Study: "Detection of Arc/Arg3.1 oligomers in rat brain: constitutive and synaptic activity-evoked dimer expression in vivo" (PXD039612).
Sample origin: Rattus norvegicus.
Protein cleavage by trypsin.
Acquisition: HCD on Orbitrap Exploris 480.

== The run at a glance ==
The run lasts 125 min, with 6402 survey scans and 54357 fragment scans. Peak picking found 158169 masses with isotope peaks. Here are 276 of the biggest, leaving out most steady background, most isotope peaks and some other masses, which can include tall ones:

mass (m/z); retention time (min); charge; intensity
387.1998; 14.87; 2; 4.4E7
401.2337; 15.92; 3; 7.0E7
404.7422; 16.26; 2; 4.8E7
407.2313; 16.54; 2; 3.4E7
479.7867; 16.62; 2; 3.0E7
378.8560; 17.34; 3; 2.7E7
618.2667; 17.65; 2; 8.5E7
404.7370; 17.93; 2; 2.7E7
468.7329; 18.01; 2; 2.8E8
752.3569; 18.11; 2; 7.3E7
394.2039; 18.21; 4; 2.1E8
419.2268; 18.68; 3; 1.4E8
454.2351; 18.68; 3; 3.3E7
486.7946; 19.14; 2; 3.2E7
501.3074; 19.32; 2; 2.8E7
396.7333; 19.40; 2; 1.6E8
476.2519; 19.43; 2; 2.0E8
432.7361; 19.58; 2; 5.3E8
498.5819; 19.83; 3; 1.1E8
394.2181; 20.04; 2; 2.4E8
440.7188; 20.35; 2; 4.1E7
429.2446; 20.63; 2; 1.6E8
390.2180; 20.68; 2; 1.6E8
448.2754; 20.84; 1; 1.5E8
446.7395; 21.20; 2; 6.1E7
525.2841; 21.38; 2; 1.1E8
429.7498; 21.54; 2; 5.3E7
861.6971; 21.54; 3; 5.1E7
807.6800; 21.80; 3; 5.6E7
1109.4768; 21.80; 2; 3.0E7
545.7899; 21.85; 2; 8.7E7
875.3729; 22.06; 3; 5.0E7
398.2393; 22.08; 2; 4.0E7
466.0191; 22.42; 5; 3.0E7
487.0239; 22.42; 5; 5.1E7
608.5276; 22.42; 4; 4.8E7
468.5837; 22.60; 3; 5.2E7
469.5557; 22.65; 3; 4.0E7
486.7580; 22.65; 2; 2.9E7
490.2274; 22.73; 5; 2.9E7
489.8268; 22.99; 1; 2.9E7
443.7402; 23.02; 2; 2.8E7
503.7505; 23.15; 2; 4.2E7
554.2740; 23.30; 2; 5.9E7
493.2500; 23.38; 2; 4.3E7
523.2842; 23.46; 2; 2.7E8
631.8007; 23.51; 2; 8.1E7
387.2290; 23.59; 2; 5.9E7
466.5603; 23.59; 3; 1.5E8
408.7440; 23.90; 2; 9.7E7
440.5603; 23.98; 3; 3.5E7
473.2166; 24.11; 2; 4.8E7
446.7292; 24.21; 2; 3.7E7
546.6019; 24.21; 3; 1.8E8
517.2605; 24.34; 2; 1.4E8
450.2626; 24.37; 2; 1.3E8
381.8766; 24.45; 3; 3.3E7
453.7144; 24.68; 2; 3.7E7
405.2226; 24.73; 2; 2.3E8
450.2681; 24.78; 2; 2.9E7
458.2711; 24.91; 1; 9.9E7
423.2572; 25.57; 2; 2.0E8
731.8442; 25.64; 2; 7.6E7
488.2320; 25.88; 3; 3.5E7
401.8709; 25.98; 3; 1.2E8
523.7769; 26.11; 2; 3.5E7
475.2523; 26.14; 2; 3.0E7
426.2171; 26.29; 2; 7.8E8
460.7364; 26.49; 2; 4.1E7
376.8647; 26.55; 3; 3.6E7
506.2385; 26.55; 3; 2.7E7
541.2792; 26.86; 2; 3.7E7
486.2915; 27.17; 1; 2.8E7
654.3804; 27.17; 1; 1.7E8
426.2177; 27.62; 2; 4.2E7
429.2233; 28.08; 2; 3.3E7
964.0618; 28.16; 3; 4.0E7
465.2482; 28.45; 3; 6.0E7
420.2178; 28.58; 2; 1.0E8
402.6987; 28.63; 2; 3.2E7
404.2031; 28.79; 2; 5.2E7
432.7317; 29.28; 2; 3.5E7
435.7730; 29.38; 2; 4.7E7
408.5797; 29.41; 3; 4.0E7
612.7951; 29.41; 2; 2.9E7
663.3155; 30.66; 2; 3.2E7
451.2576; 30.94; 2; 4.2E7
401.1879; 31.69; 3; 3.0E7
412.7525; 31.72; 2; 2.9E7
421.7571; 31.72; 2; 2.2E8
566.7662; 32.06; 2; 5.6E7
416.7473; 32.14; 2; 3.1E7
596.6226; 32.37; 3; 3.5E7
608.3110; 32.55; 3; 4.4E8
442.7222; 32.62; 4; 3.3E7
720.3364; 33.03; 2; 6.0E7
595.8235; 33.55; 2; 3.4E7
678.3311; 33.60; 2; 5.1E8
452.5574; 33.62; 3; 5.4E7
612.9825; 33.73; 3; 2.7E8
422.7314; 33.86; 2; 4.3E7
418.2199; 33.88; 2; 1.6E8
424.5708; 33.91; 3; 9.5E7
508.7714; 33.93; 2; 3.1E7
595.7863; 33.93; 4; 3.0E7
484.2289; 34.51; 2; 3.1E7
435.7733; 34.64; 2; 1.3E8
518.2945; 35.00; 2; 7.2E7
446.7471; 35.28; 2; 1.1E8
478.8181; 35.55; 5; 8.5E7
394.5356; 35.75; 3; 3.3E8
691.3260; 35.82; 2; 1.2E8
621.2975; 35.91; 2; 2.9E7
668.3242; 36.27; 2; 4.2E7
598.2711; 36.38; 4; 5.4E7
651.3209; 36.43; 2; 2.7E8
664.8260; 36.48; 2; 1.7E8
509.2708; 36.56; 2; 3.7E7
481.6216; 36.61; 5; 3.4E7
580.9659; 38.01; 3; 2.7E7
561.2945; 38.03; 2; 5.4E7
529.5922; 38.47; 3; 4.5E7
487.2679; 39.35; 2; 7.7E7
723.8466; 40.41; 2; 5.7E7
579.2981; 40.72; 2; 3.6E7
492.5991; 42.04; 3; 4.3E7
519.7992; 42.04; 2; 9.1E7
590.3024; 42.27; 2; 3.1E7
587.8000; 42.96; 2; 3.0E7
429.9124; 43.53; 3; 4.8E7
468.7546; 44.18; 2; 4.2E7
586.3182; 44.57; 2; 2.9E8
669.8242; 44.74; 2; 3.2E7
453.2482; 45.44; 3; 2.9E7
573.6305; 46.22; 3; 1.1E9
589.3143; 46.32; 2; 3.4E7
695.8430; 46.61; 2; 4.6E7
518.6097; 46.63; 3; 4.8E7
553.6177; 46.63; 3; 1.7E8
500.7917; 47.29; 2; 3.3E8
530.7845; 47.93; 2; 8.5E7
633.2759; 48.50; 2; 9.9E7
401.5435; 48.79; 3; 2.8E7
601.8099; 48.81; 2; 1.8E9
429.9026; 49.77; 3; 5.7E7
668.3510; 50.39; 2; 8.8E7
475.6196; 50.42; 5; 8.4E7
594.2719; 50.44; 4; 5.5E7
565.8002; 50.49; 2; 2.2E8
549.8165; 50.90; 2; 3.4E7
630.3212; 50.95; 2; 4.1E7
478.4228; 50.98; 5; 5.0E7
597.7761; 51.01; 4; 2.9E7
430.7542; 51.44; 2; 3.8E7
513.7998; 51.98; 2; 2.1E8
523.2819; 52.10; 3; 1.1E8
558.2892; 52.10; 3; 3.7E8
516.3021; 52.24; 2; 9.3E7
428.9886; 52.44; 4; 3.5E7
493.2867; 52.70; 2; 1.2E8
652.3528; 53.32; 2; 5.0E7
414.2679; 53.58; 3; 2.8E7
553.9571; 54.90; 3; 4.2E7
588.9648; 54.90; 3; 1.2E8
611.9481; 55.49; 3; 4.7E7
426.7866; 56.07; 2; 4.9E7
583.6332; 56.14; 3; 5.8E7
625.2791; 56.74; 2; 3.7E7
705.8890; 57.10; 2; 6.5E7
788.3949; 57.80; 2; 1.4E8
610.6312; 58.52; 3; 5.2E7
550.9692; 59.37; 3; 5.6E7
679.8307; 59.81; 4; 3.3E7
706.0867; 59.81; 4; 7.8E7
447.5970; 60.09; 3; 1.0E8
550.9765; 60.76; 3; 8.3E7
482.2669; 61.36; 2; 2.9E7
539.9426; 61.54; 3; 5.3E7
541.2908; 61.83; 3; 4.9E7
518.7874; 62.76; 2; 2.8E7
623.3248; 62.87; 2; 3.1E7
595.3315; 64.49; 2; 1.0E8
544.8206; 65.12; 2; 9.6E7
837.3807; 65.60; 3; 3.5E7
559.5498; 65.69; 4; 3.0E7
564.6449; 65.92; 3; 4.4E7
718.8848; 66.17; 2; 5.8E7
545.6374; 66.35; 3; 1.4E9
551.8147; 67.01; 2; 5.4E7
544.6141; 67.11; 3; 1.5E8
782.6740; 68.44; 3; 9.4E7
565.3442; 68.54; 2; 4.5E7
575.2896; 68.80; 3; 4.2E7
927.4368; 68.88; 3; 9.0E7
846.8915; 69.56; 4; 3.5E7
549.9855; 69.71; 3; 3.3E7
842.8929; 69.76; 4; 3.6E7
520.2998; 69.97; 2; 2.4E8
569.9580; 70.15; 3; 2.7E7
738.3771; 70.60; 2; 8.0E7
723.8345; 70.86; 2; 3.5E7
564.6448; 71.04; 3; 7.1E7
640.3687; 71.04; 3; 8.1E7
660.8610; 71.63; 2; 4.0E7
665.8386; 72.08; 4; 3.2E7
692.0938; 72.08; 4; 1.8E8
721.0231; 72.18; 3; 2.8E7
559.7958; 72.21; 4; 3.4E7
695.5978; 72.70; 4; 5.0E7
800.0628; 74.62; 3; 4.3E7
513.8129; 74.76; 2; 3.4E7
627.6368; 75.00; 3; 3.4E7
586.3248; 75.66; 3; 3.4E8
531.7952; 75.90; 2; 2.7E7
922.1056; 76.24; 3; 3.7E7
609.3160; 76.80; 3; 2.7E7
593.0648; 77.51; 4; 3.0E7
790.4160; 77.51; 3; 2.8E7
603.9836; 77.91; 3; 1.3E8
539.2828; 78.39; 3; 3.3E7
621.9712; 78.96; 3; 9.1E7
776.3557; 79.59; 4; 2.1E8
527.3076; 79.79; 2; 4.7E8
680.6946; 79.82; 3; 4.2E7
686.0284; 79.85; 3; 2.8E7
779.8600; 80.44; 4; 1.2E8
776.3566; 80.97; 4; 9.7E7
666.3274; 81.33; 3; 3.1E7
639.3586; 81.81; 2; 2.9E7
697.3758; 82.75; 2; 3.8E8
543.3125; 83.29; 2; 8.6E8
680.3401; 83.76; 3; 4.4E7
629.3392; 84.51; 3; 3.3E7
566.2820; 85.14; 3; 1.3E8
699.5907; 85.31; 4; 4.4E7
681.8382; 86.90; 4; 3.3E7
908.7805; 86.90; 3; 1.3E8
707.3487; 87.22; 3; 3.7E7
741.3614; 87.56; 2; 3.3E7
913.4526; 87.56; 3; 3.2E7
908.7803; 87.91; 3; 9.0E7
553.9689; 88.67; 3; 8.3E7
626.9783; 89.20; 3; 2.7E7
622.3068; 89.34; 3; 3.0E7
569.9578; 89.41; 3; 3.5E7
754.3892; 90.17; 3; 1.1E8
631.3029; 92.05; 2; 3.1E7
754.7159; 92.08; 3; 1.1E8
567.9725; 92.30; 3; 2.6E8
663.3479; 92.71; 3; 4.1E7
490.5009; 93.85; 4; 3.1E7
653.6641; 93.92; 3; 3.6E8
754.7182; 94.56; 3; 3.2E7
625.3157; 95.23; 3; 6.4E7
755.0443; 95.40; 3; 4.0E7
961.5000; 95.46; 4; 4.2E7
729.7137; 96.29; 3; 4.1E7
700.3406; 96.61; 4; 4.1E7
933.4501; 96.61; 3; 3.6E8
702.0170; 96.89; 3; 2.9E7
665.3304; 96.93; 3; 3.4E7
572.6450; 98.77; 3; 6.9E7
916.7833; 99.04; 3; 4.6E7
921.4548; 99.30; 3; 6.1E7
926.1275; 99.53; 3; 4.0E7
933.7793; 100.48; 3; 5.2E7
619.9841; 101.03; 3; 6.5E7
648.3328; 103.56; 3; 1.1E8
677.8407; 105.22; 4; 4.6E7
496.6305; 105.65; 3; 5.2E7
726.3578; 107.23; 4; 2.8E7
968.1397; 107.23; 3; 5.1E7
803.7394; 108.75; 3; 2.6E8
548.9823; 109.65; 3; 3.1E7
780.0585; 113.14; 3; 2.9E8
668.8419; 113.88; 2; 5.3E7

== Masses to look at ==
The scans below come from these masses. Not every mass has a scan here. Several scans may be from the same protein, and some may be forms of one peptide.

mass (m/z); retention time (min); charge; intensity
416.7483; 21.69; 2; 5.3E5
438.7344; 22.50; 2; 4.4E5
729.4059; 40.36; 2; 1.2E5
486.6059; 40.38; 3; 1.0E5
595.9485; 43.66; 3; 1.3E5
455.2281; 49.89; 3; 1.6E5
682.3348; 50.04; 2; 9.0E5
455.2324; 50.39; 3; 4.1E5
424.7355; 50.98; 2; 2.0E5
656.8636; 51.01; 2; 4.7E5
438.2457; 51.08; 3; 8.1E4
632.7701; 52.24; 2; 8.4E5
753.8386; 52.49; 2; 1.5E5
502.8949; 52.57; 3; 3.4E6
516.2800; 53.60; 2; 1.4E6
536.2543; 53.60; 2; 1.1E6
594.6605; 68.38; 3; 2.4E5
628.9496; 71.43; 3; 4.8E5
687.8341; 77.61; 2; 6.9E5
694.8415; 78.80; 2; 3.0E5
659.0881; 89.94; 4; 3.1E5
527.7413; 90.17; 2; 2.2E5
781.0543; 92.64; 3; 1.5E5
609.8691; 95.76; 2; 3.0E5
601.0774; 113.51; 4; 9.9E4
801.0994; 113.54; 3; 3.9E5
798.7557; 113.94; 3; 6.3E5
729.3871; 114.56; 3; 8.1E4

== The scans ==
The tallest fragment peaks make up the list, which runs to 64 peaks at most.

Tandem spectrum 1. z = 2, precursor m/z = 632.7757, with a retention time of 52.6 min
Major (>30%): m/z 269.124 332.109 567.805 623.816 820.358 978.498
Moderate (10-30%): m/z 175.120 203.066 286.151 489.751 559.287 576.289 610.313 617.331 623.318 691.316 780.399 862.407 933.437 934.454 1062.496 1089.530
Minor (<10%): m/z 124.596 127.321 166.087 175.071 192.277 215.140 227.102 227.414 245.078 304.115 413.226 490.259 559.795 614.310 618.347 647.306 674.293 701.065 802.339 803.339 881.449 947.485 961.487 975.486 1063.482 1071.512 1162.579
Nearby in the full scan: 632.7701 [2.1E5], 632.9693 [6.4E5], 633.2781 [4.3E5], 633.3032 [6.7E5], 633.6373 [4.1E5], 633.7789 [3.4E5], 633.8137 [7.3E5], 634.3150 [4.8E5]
Best match: SDEIEDYTHR
ID confidence: 99%
Other candidates: none found
Source protein: Protein SCAI (Scai, A0A8I6GB80)
Matched peaks:
ion	m/z
a2	175.071
y1	175.120
b2	203.066
a3	304.115
b3	332.109
y3	413.226
y4	576.289
y5-NH3	674.293
y5	691.316
y6-NH3	803.339
y6	820.358
y7	933.437
y8	1062.496

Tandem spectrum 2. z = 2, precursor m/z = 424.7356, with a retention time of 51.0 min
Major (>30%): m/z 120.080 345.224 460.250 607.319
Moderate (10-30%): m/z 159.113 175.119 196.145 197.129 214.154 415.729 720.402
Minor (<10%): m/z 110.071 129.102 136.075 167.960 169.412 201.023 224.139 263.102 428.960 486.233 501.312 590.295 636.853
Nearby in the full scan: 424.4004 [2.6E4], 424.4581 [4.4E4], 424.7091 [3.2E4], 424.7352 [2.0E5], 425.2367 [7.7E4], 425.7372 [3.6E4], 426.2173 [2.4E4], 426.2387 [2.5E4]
Best match: QLFN[+0.9840]GLR
ID confidence: 99%
Other candidates: none found
Source protein: Protein SCAI (Scai, A0A8I6GB80)
Matched peaks:
ion	m/z
imm F	120.080
y1	175.119
a2	214.154
b2-H2O	224.139
int(FN[+0.9840])	263.102
y3	345.224
precursor-H2O^2+	415.729
y4	460.250
b4-H2O	486.233
y5-NH3	590.295
y5	607.319
y6	720.402

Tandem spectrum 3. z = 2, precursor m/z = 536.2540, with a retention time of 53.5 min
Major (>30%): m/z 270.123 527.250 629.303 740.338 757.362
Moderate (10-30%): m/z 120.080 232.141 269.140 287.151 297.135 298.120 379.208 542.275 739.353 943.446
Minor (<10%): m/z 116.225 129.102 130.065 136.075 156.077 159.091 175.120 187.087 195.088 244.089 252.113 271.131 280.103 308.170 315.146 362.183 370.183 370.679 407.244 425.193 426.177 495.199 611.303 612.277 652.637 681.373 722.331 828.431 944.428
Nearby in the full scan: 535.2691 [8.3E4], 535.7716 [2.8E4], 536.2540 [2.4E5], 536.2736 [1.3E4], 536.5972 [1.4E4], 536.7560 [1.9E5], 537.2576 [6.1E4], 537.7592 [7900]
Best match: QWQSYFGR
ID confidence: 99%
Other candidates: none found
Source protein: Protein SCAI (Scai, A0A8I6GB80)
Matched peaks:
ion	m/z
imm F	120.080
imm Y	136.075
imm W	159.091
y1	175.120
y2	232.141
a2	287.151
b2-H2O	297.135
b2-NH3	298.120
b2	315.146
y3-NH3	362.183
y6-H2O^2+	370.183
y3	379.208
b3-H2O	425.193
b3-NH3	426.177
precursor-H2O^2+	527.250
y4	542.275
y5-NH3	612.277
y5	629.303
y6-H2O	739.353
y6-NH3	740.338
y6	757.362
y7	943.446

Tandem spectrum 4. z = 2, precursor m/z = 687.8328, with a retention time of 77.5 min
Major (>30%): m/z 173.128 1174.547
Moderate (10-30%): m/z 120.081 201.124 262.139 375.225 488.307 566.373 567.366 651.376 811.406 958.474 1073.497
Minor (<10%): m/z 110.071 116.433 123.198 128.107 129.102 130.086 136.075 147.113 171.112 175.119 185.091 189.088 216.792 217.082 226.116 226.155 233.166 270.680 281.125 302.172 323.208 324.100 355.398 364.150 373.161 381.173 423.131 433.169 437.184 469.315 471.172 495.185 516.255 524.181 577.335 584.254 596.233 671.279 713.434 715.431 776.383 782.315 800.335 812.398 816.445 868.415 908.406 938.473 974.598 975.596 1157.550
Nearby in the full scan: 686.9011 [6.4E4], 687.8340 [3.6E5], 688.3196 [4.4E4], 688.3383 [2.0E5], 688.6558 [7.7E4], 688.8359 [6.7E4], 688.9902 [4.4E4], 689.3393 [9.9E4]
Best match: TVTDFC[+57.0215]YLLDK
ID confidence: 99%
Other candidates: none found
Source protein: Protein SCAI (Scai, A0A8I6GB80)
Matched peaks:
ion	m/z
imm F	120.081
y1-H2O	129.102
y1-NH3	130.086
imm Y	136.075
y1	147.113
a2	173.128
int(TD-CO)	189.088
b2	201.124
int(TD)	217.082
y2	262.139
b3	302.172
int(C[+57.0215]Y)	324.100
int(TDF)	364.150
y3	375.225
int(DFC[+57.0215])	423.131
int(C[+57.0215]YL)	437.184
int(FC[+57.0215]Y)	471.172
y4	488.307
int(TDFC[+57.0215])	524.181
int(FC[+57.0215]YL)	584.254
y5	651.376
y6	811.406
y7	958.474
y8	1073.497
y9	1174.547

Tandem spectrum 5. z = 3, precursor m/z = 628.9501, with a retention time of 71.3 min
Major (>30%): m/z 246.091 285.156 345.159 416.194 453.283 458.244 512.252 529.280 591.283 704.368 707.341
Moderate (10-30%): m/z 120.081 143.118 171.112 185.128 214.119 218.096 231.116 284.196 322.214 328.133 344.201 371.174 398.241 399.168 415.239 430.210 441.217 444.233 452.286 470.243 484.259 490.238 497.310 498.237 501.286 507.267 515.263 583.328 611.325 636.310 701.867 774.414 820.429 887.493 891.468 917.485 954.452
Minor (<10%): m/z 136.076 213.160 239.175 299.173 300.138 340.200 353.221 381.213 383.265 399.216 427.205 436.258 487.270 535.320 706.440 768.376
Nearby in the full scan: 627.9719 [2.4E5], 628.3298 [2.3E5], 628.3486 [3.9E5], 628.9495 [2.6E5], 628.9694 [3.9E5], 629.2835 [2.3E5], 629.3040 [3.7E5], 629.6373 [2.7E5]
Best match: SDGEGPYDFGGVLTNSNR
ID confidence: 60%
Other candidates: none found
Source protein: Protein SCAI (Scai, A0A8I6GB80), if the peptide is right
Matched peaks:
ion	m/z
imm F	120.081
imm Y	136.076
y4	490.238
y5	591.283
y6	704.368
y9	917.485

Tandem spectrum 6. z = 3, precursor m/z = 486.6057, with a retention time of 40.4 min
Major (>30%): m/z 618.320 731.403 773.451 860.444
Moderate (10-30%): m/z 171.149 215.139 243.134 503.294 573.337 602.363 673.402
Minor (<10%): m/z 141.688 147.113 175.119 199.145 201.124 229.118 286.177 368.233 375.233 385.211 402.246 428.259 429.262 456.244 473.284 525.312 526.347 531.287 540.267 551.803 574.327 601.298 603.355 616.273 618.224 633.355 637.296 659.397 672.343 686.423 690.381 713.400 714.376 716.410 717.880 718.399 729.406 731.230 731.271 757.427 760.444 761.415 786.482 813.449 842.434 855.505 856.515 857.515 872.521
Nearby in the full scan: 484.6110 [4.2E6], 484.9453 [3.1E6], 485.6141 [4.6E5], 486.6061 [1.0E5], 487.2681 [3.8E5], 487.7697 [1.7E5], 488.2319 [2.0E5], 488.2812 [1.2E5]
Best match: LGNQSTALAVQTVR
ID confidence: 90%
Other candidates: none found
Source protein: Arf-GAP with GTPase, ANK repeat and PH domain-containing protein 3 (Agap3, A0A0G2K2D4)
Matched peaks:
ion	m/z
y1	175.119
y3	375.233
y8^2+	429.262
y4	503.294
b6	601.298
y5	602.363
b7	672.343
y6	673.402
precursor^2+	729.406
y7	786.482
y8	857.515
Likely interfering peptide: VVSLSTPIR, charge 2, m/z 486.30; its peaks: b2 199.145, b3 286.177, y5 573.337, y6 686.423, y7 773.451, y8 872.521

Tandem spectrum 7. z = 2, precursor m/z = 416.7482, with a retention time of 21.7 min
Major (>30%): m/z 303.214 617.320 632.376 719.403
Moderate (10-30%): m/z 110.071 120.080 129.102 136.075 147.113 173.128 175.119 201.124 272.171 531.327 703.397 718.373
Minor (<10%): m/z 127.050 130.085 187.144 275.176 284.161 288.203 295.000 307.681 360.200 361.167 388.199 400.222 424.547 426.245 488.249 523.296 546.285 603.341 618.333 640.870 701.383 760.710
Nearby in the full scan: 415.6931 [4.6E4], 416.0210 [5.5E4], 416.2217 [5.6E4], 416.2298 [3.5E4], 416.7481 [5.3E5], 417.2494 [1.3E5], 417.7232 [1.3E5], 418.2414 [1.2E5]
Best match: LSTDLKR
ID confidence: 90%
Other candidates: none found
Source protein: Arf-GAP with GTPase, ANK repeat and PH domain-containing protein 3 (Agap3, A0A0G2K2D4)
Matched peaks:
ion	m/z
a2	173.128
y1	175.119
b2	201.124
b3-H2O	284.161
y2	303.214
y5-H2O^2+	307.681
y6^2+	360.200
y4	531.327
y5	632.376
y6	719.403

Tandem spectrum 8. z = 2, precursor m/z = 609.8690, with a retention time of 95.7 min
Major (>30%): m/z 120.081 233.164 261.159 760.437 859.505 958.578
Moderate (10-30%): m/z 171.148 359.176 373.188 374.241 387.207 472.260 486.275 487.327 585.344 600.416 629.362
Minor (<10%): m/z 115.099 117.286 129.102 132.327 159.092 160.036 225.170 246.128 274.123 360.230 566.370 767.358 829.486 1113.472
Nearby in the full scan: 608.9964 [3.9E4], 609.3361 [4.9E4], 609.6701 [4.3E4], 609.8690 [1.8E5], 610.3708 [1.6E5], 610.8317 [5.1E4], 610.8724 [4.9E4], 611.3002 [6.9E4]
Best match: FIVVC[+57.0215]LLLNK
ID confidence: 99%
Other candidates: none found
Source protein: Protein SCAI (Scai, A0A8I6GB80)
Matched peaks:
ion	m/z
imm F	120.081
y1-H2O	129.102
a2	233.164
int(C[+57.0215]L-CO)	246.128
b2	261.159
int(C[+57.0215]L)	274.123
int(VVC[+57.0215])	359.176
b3	360.230
int(VC[+57.0215]L)	373.188
y3	374.241
int(C[+57.0215]LL)	387.207
int(IVVC[+57.0215])	472.260
int(VC[+57.0215]LL)	486.275
y4	487.327
y5	600.416
y6	760.437
y7	859.505
b8	958.578

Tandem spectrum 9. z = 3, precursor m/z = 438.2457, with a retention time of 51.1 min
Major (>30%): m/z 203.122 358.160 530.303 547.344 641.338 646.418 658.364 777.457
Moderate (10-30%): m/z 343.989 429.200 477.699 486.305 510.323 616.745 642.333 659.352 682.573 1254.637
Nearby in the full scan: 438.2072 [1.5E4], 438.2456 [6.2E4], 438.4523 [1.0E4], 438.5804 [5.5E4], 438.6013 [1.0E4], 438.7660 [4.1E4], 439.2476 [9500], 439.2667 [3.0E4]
Best match: IEDLALQNQIR
ID confidence: 90%
Other candidates: none found
Source protein: Arf-GAP with GTPase, ANK repeat and PH domain-containing protein 3 (Agap3, A0A0G2K2D4)
Matched peaks:
ion	m/z
b3	358.160
int(EDLA)	429.200
y4	530.303
y5-NH3	641.338
y5	658.364

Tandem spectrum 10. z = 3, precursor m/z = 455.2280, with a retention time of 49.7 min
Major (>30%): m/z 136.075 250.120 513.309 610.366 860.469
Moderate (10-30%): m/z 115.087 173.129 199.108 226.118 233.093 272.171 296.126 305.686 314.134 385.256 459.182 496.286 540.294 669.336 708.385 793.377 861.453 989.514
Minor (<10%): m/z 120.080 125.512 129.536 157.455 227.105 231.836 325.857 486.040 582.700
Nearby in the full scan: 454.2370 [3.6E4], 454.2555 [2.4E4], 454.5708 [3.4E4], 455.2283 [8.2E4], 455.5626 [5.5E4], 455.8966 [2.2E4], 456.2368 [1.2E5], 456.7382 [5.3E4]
Best match: NYPESYPQLPR
ID confidence: 99%
Other candidates: none found
Source protein: Protein SCAI (Scai, A0A8I6GB80)
Matched peaks:
ion	m/z
imm Y	136.075
int(PQ)	226.118
a2	250.120
y2	272.171
int(PES-H2O)	296.126
y5^2+	305.686
int(PES)	314.134
y3	385.256
y4-NH3	496.286
y4	513.309
y5	610.366
y7	860.469
y8	989.514

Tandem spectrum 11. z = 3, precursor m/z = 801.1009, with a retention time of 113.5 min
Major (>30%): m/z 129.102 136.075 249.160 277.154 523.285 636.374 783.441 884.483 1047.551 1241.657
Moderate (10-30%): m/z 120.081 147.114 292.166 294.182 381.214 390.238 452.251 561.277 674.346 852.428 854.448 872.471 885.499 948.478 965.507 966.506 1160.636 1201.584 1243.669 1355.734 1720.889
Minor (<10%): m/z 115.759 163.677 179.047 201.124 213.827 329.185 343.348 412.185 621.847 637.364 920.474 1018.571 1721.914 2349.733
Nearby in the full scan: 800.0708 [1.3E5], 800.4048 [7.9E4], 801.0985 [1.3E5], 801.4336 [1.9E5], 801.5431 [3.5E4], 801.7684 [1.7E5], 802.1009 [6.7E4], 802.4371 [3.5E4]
Best match: YLLYKPTFSQLYTFLAASFK
ID confidence: 99%
Other candidates: none found
Source protein: Protein SCAI (Scai, A0A8I6GB80)
Matched peaks:
ion	m/z
imm F	120.081
y1-H2O	129.102
imm Y	136.075
y1	147.114
a2	249.160
b2	277.154
int(YK)	292.166
y2	294.182
int(SQL)	329.185
y3	381.214
b3	390.238
int(YTF)	412.185
y4	452.251
y5	523.285
y6	636.374
y7	783.441
y15-NH3^2+	852.428
y8	884.483
y9	1047.551
y10	1160.636
b10	1241.657
y15	1720.889

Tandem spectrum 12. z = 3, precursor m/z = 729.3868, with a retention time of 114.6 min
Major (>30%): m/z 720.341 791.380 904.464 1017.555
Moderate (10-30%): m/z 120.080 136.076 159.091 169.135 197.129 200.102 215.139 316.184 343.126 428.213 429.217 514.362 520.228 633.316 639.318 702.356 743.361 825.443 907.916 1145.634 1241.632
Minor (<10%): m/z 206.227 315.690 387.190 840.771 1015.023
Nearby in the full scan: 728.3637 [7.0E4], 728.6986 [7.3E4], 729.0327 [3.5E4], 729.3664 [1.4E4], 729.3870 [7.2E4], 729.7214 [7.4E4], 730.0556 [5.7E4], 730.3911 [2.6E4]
Best match: ELWVQSVQAQILASLQGC[+57.0215]R
ID confidence: 90%
Other candidates: none found
Source protein: Arf-GAP with GTPase, ANK repeat and PH domain-containing protein 3 (Agap3, A0A0G2K2D4)
Matched peaks:
ion	m/z
imm W	159.091
int(QA)	200.102
a2	215.139
y7-H2O^2+	387.190
b3	429.217
y4	520.228
y5	633.316
b5-NH3	639.318
y6	720.341
b6	743.361
y7	791.380
y8	904.464
y9	1017.555

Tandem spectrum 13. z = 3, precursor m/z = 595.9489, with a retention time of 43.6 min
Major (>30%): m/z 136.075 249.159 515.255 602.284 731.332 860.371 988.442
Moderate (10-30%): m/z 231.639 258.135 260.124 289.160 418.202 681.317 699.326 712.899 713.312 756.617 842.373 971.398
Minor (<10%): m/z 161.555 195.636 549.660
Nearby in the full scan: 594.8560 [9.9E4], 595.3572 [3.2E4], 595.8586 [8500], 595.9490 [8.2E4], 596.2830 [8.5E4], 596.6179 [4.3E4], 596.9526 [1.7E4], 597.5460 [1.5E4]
Best match: YLTGTYVQEESPEGGR
ID confidence: 99%
Other candidates: none found
Source protein: Arf-GAP with GTPase, ANK repeat and PH domain-containing protein 3 (Agap3, A0A0G2K2D4)
Matched peaks:
ion	m/z
imm Y	136.075
a2	249.159
y5^2+	258.135
int(TGT)	260.124
y3	289.160
y4	418.202
y5	515.255
y6	602.284
b6-H2O	681.317
b6	699.326
y7-H2O	713.312
y7	731.332
y8-H2O	842.373
y8	860.371
y9-NH3	971.398
y9	988.442

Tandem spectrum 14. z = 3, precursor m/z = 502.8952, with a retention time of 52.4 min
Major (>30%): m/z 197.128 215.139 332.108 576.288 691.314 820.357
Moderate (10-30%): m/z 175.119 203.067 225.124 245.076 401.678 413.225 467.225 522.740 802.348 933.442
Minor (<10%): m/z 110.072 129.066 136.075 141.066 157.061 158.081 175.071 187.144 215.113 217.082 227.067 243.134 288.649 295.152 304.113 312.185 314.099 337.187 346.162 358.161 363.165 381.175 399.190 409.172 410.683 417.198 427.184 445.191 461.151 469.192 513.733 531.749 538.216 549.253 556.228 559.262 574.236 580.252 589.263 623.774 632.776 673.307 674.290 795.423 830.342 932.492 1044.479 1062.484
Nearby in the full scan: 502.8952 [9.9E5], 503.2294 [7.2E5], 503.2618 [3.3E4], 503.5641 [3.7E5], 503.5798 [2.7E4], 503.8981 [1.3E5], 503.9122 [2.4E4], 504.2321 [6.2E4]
Against scan 1, the neutral mass is about 242.13 Da heavier. The peaks in common include scan 1's y1, y3, y4, y5, y6, y7 and y8. Moved by the same mass: that scan's b2 to 445.191 (b4 here), b3 to 574.236 (b5 here).
Best match: ELSDEIEDYTHR
ID confidence: 99%
Other candidates: none found
Source protein: Protein SCAI (Scai, A0A8I6GB80)
Matched peaks:
ion	m/z
imm H	110.072
imm Y	136.075
int(SD-CO)	175.071
y1	175.119
int(SD)	203.067
a2	215.139
int(DE-CO)	217.082
b2-H2O	225.124
int(DE-H2O)	227.067
b2	243.134
int(DE)	245.076
y4^2+	288.649
y2-NH3	295.152
int(SDE-H2O)	314.099
int(SDE)	332.108
y5^2+	346.162
int(DEI)	358.161
y6-H2O^2+	401.678
y6^2+	410.683
y3	413.225
a4	417.198
b4-H2O	427.184
b4	445.191
y7^2+	467.225
y8-H2O^2+	522.740
y8^2+	531.749
b5-H2O	556.228
y4-NH3	559.262
b5	574.236
y4	576.288
y9-H2O^2+	580.252
y9^2+	589.263
y10-H2O^2+	623.774
y10^2+	632.776
y5-H2O	673.307
y5-NH3	674.290
y5	691.314
y6-H2O	802.348
y6	820.357
y7	933.442
y8-H2O	1044.479
y8	1062.484

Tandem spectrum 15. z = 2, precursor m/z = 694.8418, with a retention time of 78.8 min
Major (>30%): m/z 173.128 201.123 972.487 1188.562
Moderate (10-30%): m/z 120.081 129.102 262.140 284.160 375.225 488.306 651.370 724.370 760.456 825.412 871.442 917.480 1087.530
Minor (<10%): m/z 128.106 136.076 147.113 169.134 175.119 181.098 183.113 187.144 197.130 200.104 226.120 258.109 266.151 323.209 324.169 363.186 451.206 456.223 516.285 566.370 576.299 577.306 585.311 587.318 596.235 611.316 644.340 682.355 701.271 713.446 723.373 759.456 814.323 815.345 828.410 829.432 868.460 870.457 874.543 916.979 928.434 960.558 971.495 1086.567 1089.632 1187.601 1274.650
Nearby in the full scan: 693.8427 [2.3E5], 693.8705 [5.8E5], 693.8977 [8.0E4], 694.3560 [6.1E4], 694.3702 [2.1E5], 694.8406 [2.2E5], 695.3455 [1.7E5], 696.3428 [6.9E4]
Against scan 4, this peptide measures about 14.02 Da heavier. Shared peaks include scan 4's b2, y1, y2, y3, y4 and y5. Moved by the same mass: scan 4's y6 to 825.412, y7 to 972.487, y9 to 1188.562.
Best match: TVTDFC[+71.0371]YLLDK
ID confidence: 90%
Other candidates: none found
Source protein: Protein SCAI (Scai, A0A8I6GB80)
Matched peaks:
ion	m/z
imm F	120.081
y1-H2O	129.102
imm Y	136.076
y1	147.113
a2	173.128
b2-H2O	183.113
b2	201.123
y2	262.140
b3-H2O	284.160
y3	375.225
y4	488.306
y5	651.370
y6	825.412
y7	972.487
y9	1188.562

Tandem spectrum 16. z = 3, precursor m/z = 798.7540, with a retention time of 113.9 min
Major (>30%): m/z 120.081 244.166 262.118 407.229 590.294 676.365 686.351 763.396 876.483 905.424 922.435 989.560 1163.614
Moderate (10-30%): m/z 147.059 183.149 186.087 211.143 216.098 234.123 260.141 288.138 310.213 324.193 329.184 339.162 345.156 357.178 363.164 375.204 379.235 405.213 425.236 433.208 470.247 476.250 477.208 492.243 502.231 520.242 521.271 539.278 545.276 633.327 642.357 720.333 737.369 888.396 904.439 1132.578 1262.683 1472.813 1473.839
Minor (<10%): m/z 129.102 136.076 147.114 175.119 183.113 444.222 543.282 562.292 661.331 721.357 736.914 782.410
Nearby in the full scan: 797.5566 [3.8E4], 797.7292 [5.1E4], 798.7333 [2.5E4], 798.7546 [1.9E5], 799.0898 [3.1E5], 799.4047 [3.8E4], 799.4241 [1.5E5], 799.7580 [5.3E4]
Best match: NFTNLFGQPLVC[+71.0371]LLSPTAYPK
ID confidence: 90%
Other candidates: none found
Source protein: Protein SCAI (Scai, A0A8I6GB80)
Matched peaks:
ion	m/z
imm F	120.081
y1-H2O	129.102
imm Y	136.076
y1	147.114
int(PL-CO)	183.149
int(GQ)	186.087
int(PL)	211.143
int(TN)	216.098
a2	234.123
y2	244.166
int(C[+71.0371]L-CO)	260.141
b2	262.118
int(C[+71.0371]L)	288.138
int(PLV)	310.213
int(TNL)	329.184
b3-H2O	345.156
int(SPTA)	357.178
b3	363.164
int(NLF)	375.204
y3	407.229
int(PTAY)	433.208
int(FTNL)	476.250
b4	477.208
y5-NH3	562.292
b5	590.294
y6	676.365
b6-NH3	720.333
y13^2+	736.914
b6	737.369
y7	763.396
y8	876.483
b8-H2O	904.439
b8-NH3	905.424
b8	922.435
y9	989.560
b10	1132.578
y10	1163.614
y11	1262.683
y13	1472.813

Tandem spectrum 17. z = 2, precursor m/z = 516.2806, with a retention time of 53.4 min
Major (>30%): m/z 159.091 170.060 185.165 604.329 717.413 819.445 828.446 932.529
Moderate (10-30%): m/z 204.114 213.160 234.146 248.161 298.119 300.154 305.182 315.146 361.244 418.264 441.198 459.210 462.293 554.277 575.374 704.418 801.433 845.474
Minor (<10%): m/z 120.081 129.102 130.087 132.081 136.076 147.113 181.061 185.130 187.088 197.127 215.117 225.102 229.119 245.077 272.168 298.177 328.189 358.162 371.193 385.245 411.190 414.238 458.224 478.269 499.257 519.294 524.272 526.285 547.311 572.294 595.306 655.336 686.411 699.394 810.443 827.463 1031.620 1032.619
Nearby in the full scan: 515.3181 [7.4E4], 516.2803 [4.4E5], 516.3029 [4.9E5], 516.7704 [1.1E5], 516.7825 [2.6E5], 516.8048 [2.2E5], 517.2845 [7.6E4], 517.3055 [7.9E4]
Best match: WQIGEIASK
ID confidence: 99%
Other candidates: none found
Source protein: Protein SCAI (Scai, A0A8I6GB80)
Matched peaks:
ion	m/z
y1-H2O	129.102
y1-NH3	130.087
y1	147.113
imm W	159.091
y2	234.146
b2-NH3	298.119
int(IGE)	300.154
y3	305.182
b2	315.146
int(GEIA)	371.193
y8-H2O^2+	414.238
y4	418.264
y5	547.311
y6	604.329
y7-H2O	699.394
y7	717.413
y8-H2O	827.463
y8-NH3	828.446
y8	845.474
Likely interfering peptide: VLDELTLTK, charge 2, m/z 516.30; its peaks: b2 213.160, y2 248.161, b3 328.189, y3 361.244, y4 462.293, y5 575.374, y6 704.418, y7 819.445, y8 932.529

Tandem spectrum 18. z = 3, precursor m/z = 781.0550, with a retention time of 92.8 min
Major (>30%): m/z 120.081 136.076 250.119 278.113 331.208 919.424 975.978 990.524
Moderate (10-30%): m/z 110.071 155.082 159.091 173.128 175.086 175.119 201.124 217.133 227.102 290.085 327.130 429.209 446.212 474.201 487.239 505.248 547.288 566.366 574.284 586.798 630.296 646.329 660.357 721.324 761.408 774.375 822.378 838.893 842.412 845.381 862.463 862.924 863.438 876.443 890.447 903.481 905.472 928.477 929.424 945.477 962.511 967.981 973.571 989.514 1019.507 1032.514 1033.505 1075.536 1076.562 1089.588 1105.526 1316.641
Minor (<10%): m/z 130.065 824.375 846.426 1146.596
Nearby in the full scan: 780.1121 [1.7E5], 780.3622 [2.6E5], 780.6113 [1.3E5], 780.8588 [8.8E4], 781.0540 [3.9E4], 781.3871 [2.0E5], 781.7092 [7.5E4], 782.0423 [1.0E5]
Best match: not identified

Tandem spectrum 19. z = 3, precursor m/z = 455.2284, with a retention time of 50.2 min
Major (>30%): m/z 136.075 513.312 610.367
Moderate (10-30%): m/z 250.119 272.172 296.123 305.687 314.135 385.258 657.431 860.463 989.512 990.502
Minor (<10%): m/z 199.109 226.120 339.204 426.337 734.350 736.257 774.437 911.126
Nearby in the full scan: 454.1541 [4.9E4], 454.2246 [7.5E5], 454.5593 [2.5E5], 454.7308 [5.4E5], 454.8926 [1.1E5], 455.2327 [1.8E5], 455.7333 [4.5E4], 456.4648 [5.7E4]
The same precursor as scan 10. Shared peaks include that scan's y2, y3, y4, y5, y5^2+, y7 and y8.
Best match: NYPESYPQLPR
ID confidence: 99%
Other candidates: none found
Source protein: Protein SCAI (Scai, A0A8I6GB80)
Matched peaks:
ion	m/z
imm Y	136.075
int(PQ)	226.120
a2	250.119
y2	272.172
int(PES-H2O)	296.123
y5^2+	305.687
int(PES)	314.135
int(PQL)	339.204
y3	385.258
y4	513.312
y5	610.367
y7	860.463
y8	989.512

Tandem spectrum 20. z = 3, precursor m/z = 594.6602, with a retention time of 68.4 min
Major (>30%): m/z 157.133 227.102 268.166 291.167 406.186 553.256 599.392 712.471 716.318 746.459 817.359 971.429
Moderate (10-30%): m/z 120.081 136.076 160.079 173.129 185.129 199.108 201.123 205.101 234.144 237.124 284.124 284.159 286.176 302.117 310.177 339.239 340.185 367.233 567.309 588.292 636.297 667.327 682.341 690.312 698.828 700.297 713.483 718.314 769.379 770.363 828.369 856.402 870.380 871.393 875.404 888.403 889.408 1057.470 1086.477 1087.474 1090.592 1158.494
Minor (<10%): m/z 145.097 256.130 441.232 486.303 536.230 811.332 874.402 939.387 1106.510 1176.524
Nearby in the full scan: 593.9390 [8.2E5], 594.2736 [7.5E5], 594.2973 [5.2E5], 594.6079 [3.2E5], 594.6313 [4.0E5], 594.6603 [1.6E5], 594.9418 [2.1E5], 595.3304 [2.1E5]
Best match: KPLFIIVDSSN[+0.9840]SVAYK
ID confidence: 99%
Other candidates: none found
Source protein: Protein SCAI (Scai, A0A8I6GB80)
Matched peaks:
ion	m/z
imm F	120.081
imm Y	136.076
y5^2+	284.159
y2	310.177
b3	339.239
b4	486.303
y5	567.309
b5	599.392
y6	682.341
b6	712.471
y7	769.379
y8	856.402
y9	971.429

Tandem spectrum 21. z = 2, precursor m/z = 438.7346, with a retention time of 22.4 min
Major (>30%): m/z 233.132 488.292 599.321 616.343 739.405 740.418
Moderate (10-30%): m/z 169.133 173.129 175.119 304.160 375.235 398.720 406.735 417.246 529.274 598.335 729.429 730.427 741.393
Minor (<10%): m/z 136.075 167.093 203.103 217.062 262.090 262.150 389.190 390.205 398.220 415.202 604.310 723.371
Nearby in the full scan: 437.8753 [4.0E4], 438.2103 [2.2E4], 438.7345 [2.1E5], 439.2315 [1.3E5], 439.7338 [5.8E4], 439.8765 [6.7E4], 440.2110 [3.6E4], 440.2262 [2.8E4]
Best match: M[+15.9949]LQALER
ID confidence: 99%
Other candidates: none found
Source protein: Protein SCAI (Scai, A0A8I6GB80)
Matched peaks:
ion	m/z
y1	175.119
a2	233.132
y2	304.160
b3	389.190
precursor-CH4SO^2+	406.735
y3	417.246
y4	488.292
y5-H2O	598.335
y5-NH3	599.321
y5	616.343
y6	729.429

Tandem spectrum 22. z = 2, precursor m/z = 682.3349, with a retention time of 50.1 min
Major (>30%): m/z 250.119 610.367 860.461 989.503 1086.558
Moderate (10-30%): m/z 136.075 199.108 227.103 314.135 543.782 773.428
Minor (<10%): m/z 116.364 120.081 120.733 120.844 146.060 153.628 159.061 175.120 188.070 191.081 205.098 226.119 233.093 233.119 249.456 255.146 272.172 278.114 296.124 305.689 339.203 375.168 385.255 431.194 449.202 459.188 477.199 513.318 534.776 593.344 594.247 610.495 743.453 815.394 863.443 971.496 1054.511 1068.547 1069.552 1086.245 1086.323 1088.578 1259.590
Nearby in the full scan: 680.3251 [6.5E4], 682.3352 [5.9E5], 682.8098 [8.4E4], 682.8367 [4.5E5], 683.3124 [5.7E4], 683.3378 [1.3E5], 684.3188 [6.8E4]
The same neutral mass as scan 10, in a different charge state and at about the same time. Shared peaks include that scan's y2, y3, y4, y5, y5^2+, y7 and y8.
Best match: NYPESYPQLPR
ID confidence: 99%
Other candidates: none found
Source protein: Protein SCAI (Scai, A0A8I6GB80)
Matched peaks:
ion	m/z
imm Y	136.075
y1	175.120
int(PE-CO)	199.108
int(PQ)	226.119
int(PE)	227.103
a2	250.119
y2-NH3	255.146
y2	272.172
b2	278.114
int(PES-H2O)	296.124
y5^2+	305.689
int(PES)	314.135
int(PQL)	339.203
b3	375.168
y3	385.255
int(YPES)	477.199
y4	513.318
y9-H2O^2+	534.776
y9^2+	543.782
y5-NH3	593.344
y5	610.367
y6	773.428
y7	860.461
y8-H2O	971.496
y8	989.503
y9-H2O	1068.547
y9-H2O 13C	1069.552
y9	1086.558

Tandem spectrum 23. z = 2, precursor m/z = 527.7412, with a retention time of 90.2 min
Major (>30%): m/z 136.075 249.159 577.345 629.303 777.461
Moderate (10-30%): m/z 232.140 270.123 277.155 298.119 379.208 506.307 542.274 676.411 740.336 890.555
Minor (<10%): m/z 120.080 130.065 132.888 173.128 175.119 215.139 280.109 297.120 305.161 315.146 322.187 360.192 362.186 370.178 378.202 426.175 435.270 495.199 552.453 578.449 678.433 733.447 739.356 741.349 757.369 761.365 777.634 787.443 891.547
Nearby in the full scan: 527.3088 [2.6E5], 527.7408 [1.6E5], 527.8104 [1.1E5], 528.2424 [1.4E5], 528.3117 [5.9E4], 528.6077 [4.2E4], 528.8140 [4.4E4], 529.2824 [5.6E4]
Relative to scan 3, this peptide measures about 17.03 Da lighter. Recurring here: scan 3's y1, y2, y3, y4, y5 and y6. Moved by the same mass: that scan's b2 to 298.119.
Best match: [-17.0265]-QWQSYFGR
ID confidence: 99%
Other candidates: none found
Source protein: Protein SCAI (Scai, A0A8I6GB80)
Matched peaks:
ion	m/z
imm F	120.080
imm Y	136.075
y1	175.119
y2	232.140
a2	270.123
b2-H2O	280.109
b2	298.119
int(WQ)	315.146
y3-NH3	362.186
y6-H2O^2+	370.178
y3	379.208
b3	426.175
b4-H2O	495.199
y4	542.274
y5	629.303
y6-H2O	739.356
y6-NH3	740.336
y6	757.369
Likely interfering peptide: YLTVAAIFR, charge 2, m/z 527.31; its peaks: b2 277.155, y2 322.187, b3 378.202, y3 435.270, y4 506.307, y5 577.345, y6 676.411, y7 777.461

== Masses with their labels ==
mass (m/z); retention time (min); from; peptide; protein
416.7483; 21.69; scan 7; LSTDLKR; Agap3
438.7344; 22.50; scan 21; M[+15.9949]LQALER; Scai
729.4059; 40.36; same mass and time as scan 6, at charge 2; LGNQSTALAVQTVR; Agap3
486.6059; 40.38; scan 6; LGNQSTALAVQTVR; Agap3
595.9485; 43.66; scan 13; YLTGTYVQEESPEGGR; Agap3
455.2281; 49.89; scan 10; NYPESYPQLPR; Scai
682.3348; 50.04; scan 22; NYPESYPQLPR; Scai
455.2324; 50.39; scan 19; NYPESYPQLPR; Scai
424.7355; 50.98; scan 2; QLFN[+0.9840]GLR; Scai
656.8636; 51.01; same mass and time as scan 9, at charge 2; IEDLALQNQIR; Agap3
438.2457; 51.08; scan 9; IEDLALQNQIR; Agap3
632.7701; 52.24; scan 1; SDEIEDYTHR; Scai
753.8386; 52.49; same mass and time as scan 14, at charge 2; ELSDEIEDYTHR; Scai
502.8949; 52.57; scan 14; ELSDEIEDYTHR; Scai
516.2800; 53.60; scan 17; WQIGEIASK; Scai
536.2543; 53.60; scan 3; QWQSYFGR; Scai
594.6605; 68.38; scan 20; KPLFIIVDSSN[+0.9840]SVAYK; Scai
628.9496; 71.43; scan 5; SDGEGPYDFGGVLTNSNR (uncertain); Scai, if the peptide is right
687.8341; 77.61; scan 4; TVTDFC[+57.0215]YLLDK; Scai
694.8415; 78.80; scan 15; TVTDFC[+71.0371]YLLDK; Scai
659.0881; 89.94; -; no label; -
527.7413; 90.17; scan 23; [-17.0265]-QWQSYFGR; Scai
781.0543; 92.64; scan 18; no label; -
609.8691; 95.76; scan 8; FIVVC[+57.0215]LLLNK; Scai
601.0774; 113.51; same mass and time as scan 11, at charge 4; YLLYKPTFSQLYTFLAASFK; Scai
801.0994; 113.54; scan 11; YLLYKPTFSQLYTFLAASFK; Scai
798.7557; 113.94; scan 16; NFTNLFGQPLVC[+71.0371]LLSPTAYPK; Scai
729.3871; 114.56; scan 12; ELWVQSVQAQILASLQGC[+57.0215]R; Agap3

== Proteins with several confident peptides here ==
- Scans 1, 2, 3, 4, 8, 10, 11, 14, 15, 16, 17, 19, 20, 21, 22 and 23: 12 peptides of Protein SCAI (Scai, A0A8I6GB80). These scans cover residues 59-69, 72-78, 87-94, 122-130, 186-195, 205-216, 301-307, 337-356, 428-464 and 563-573 of its 607 residues. Scan 5 may belong here too.
- Scans 6, 7, 9, 12 and 13: 5 peptides of Arf-GAP with GTPase, ANK repeat and PH domain-containing protein 3 (Agap3, A0A0G2K2D4). These scans cover residues 92-102, 146-161, 253-259, 628-646 and 654-667 of its 909 residues.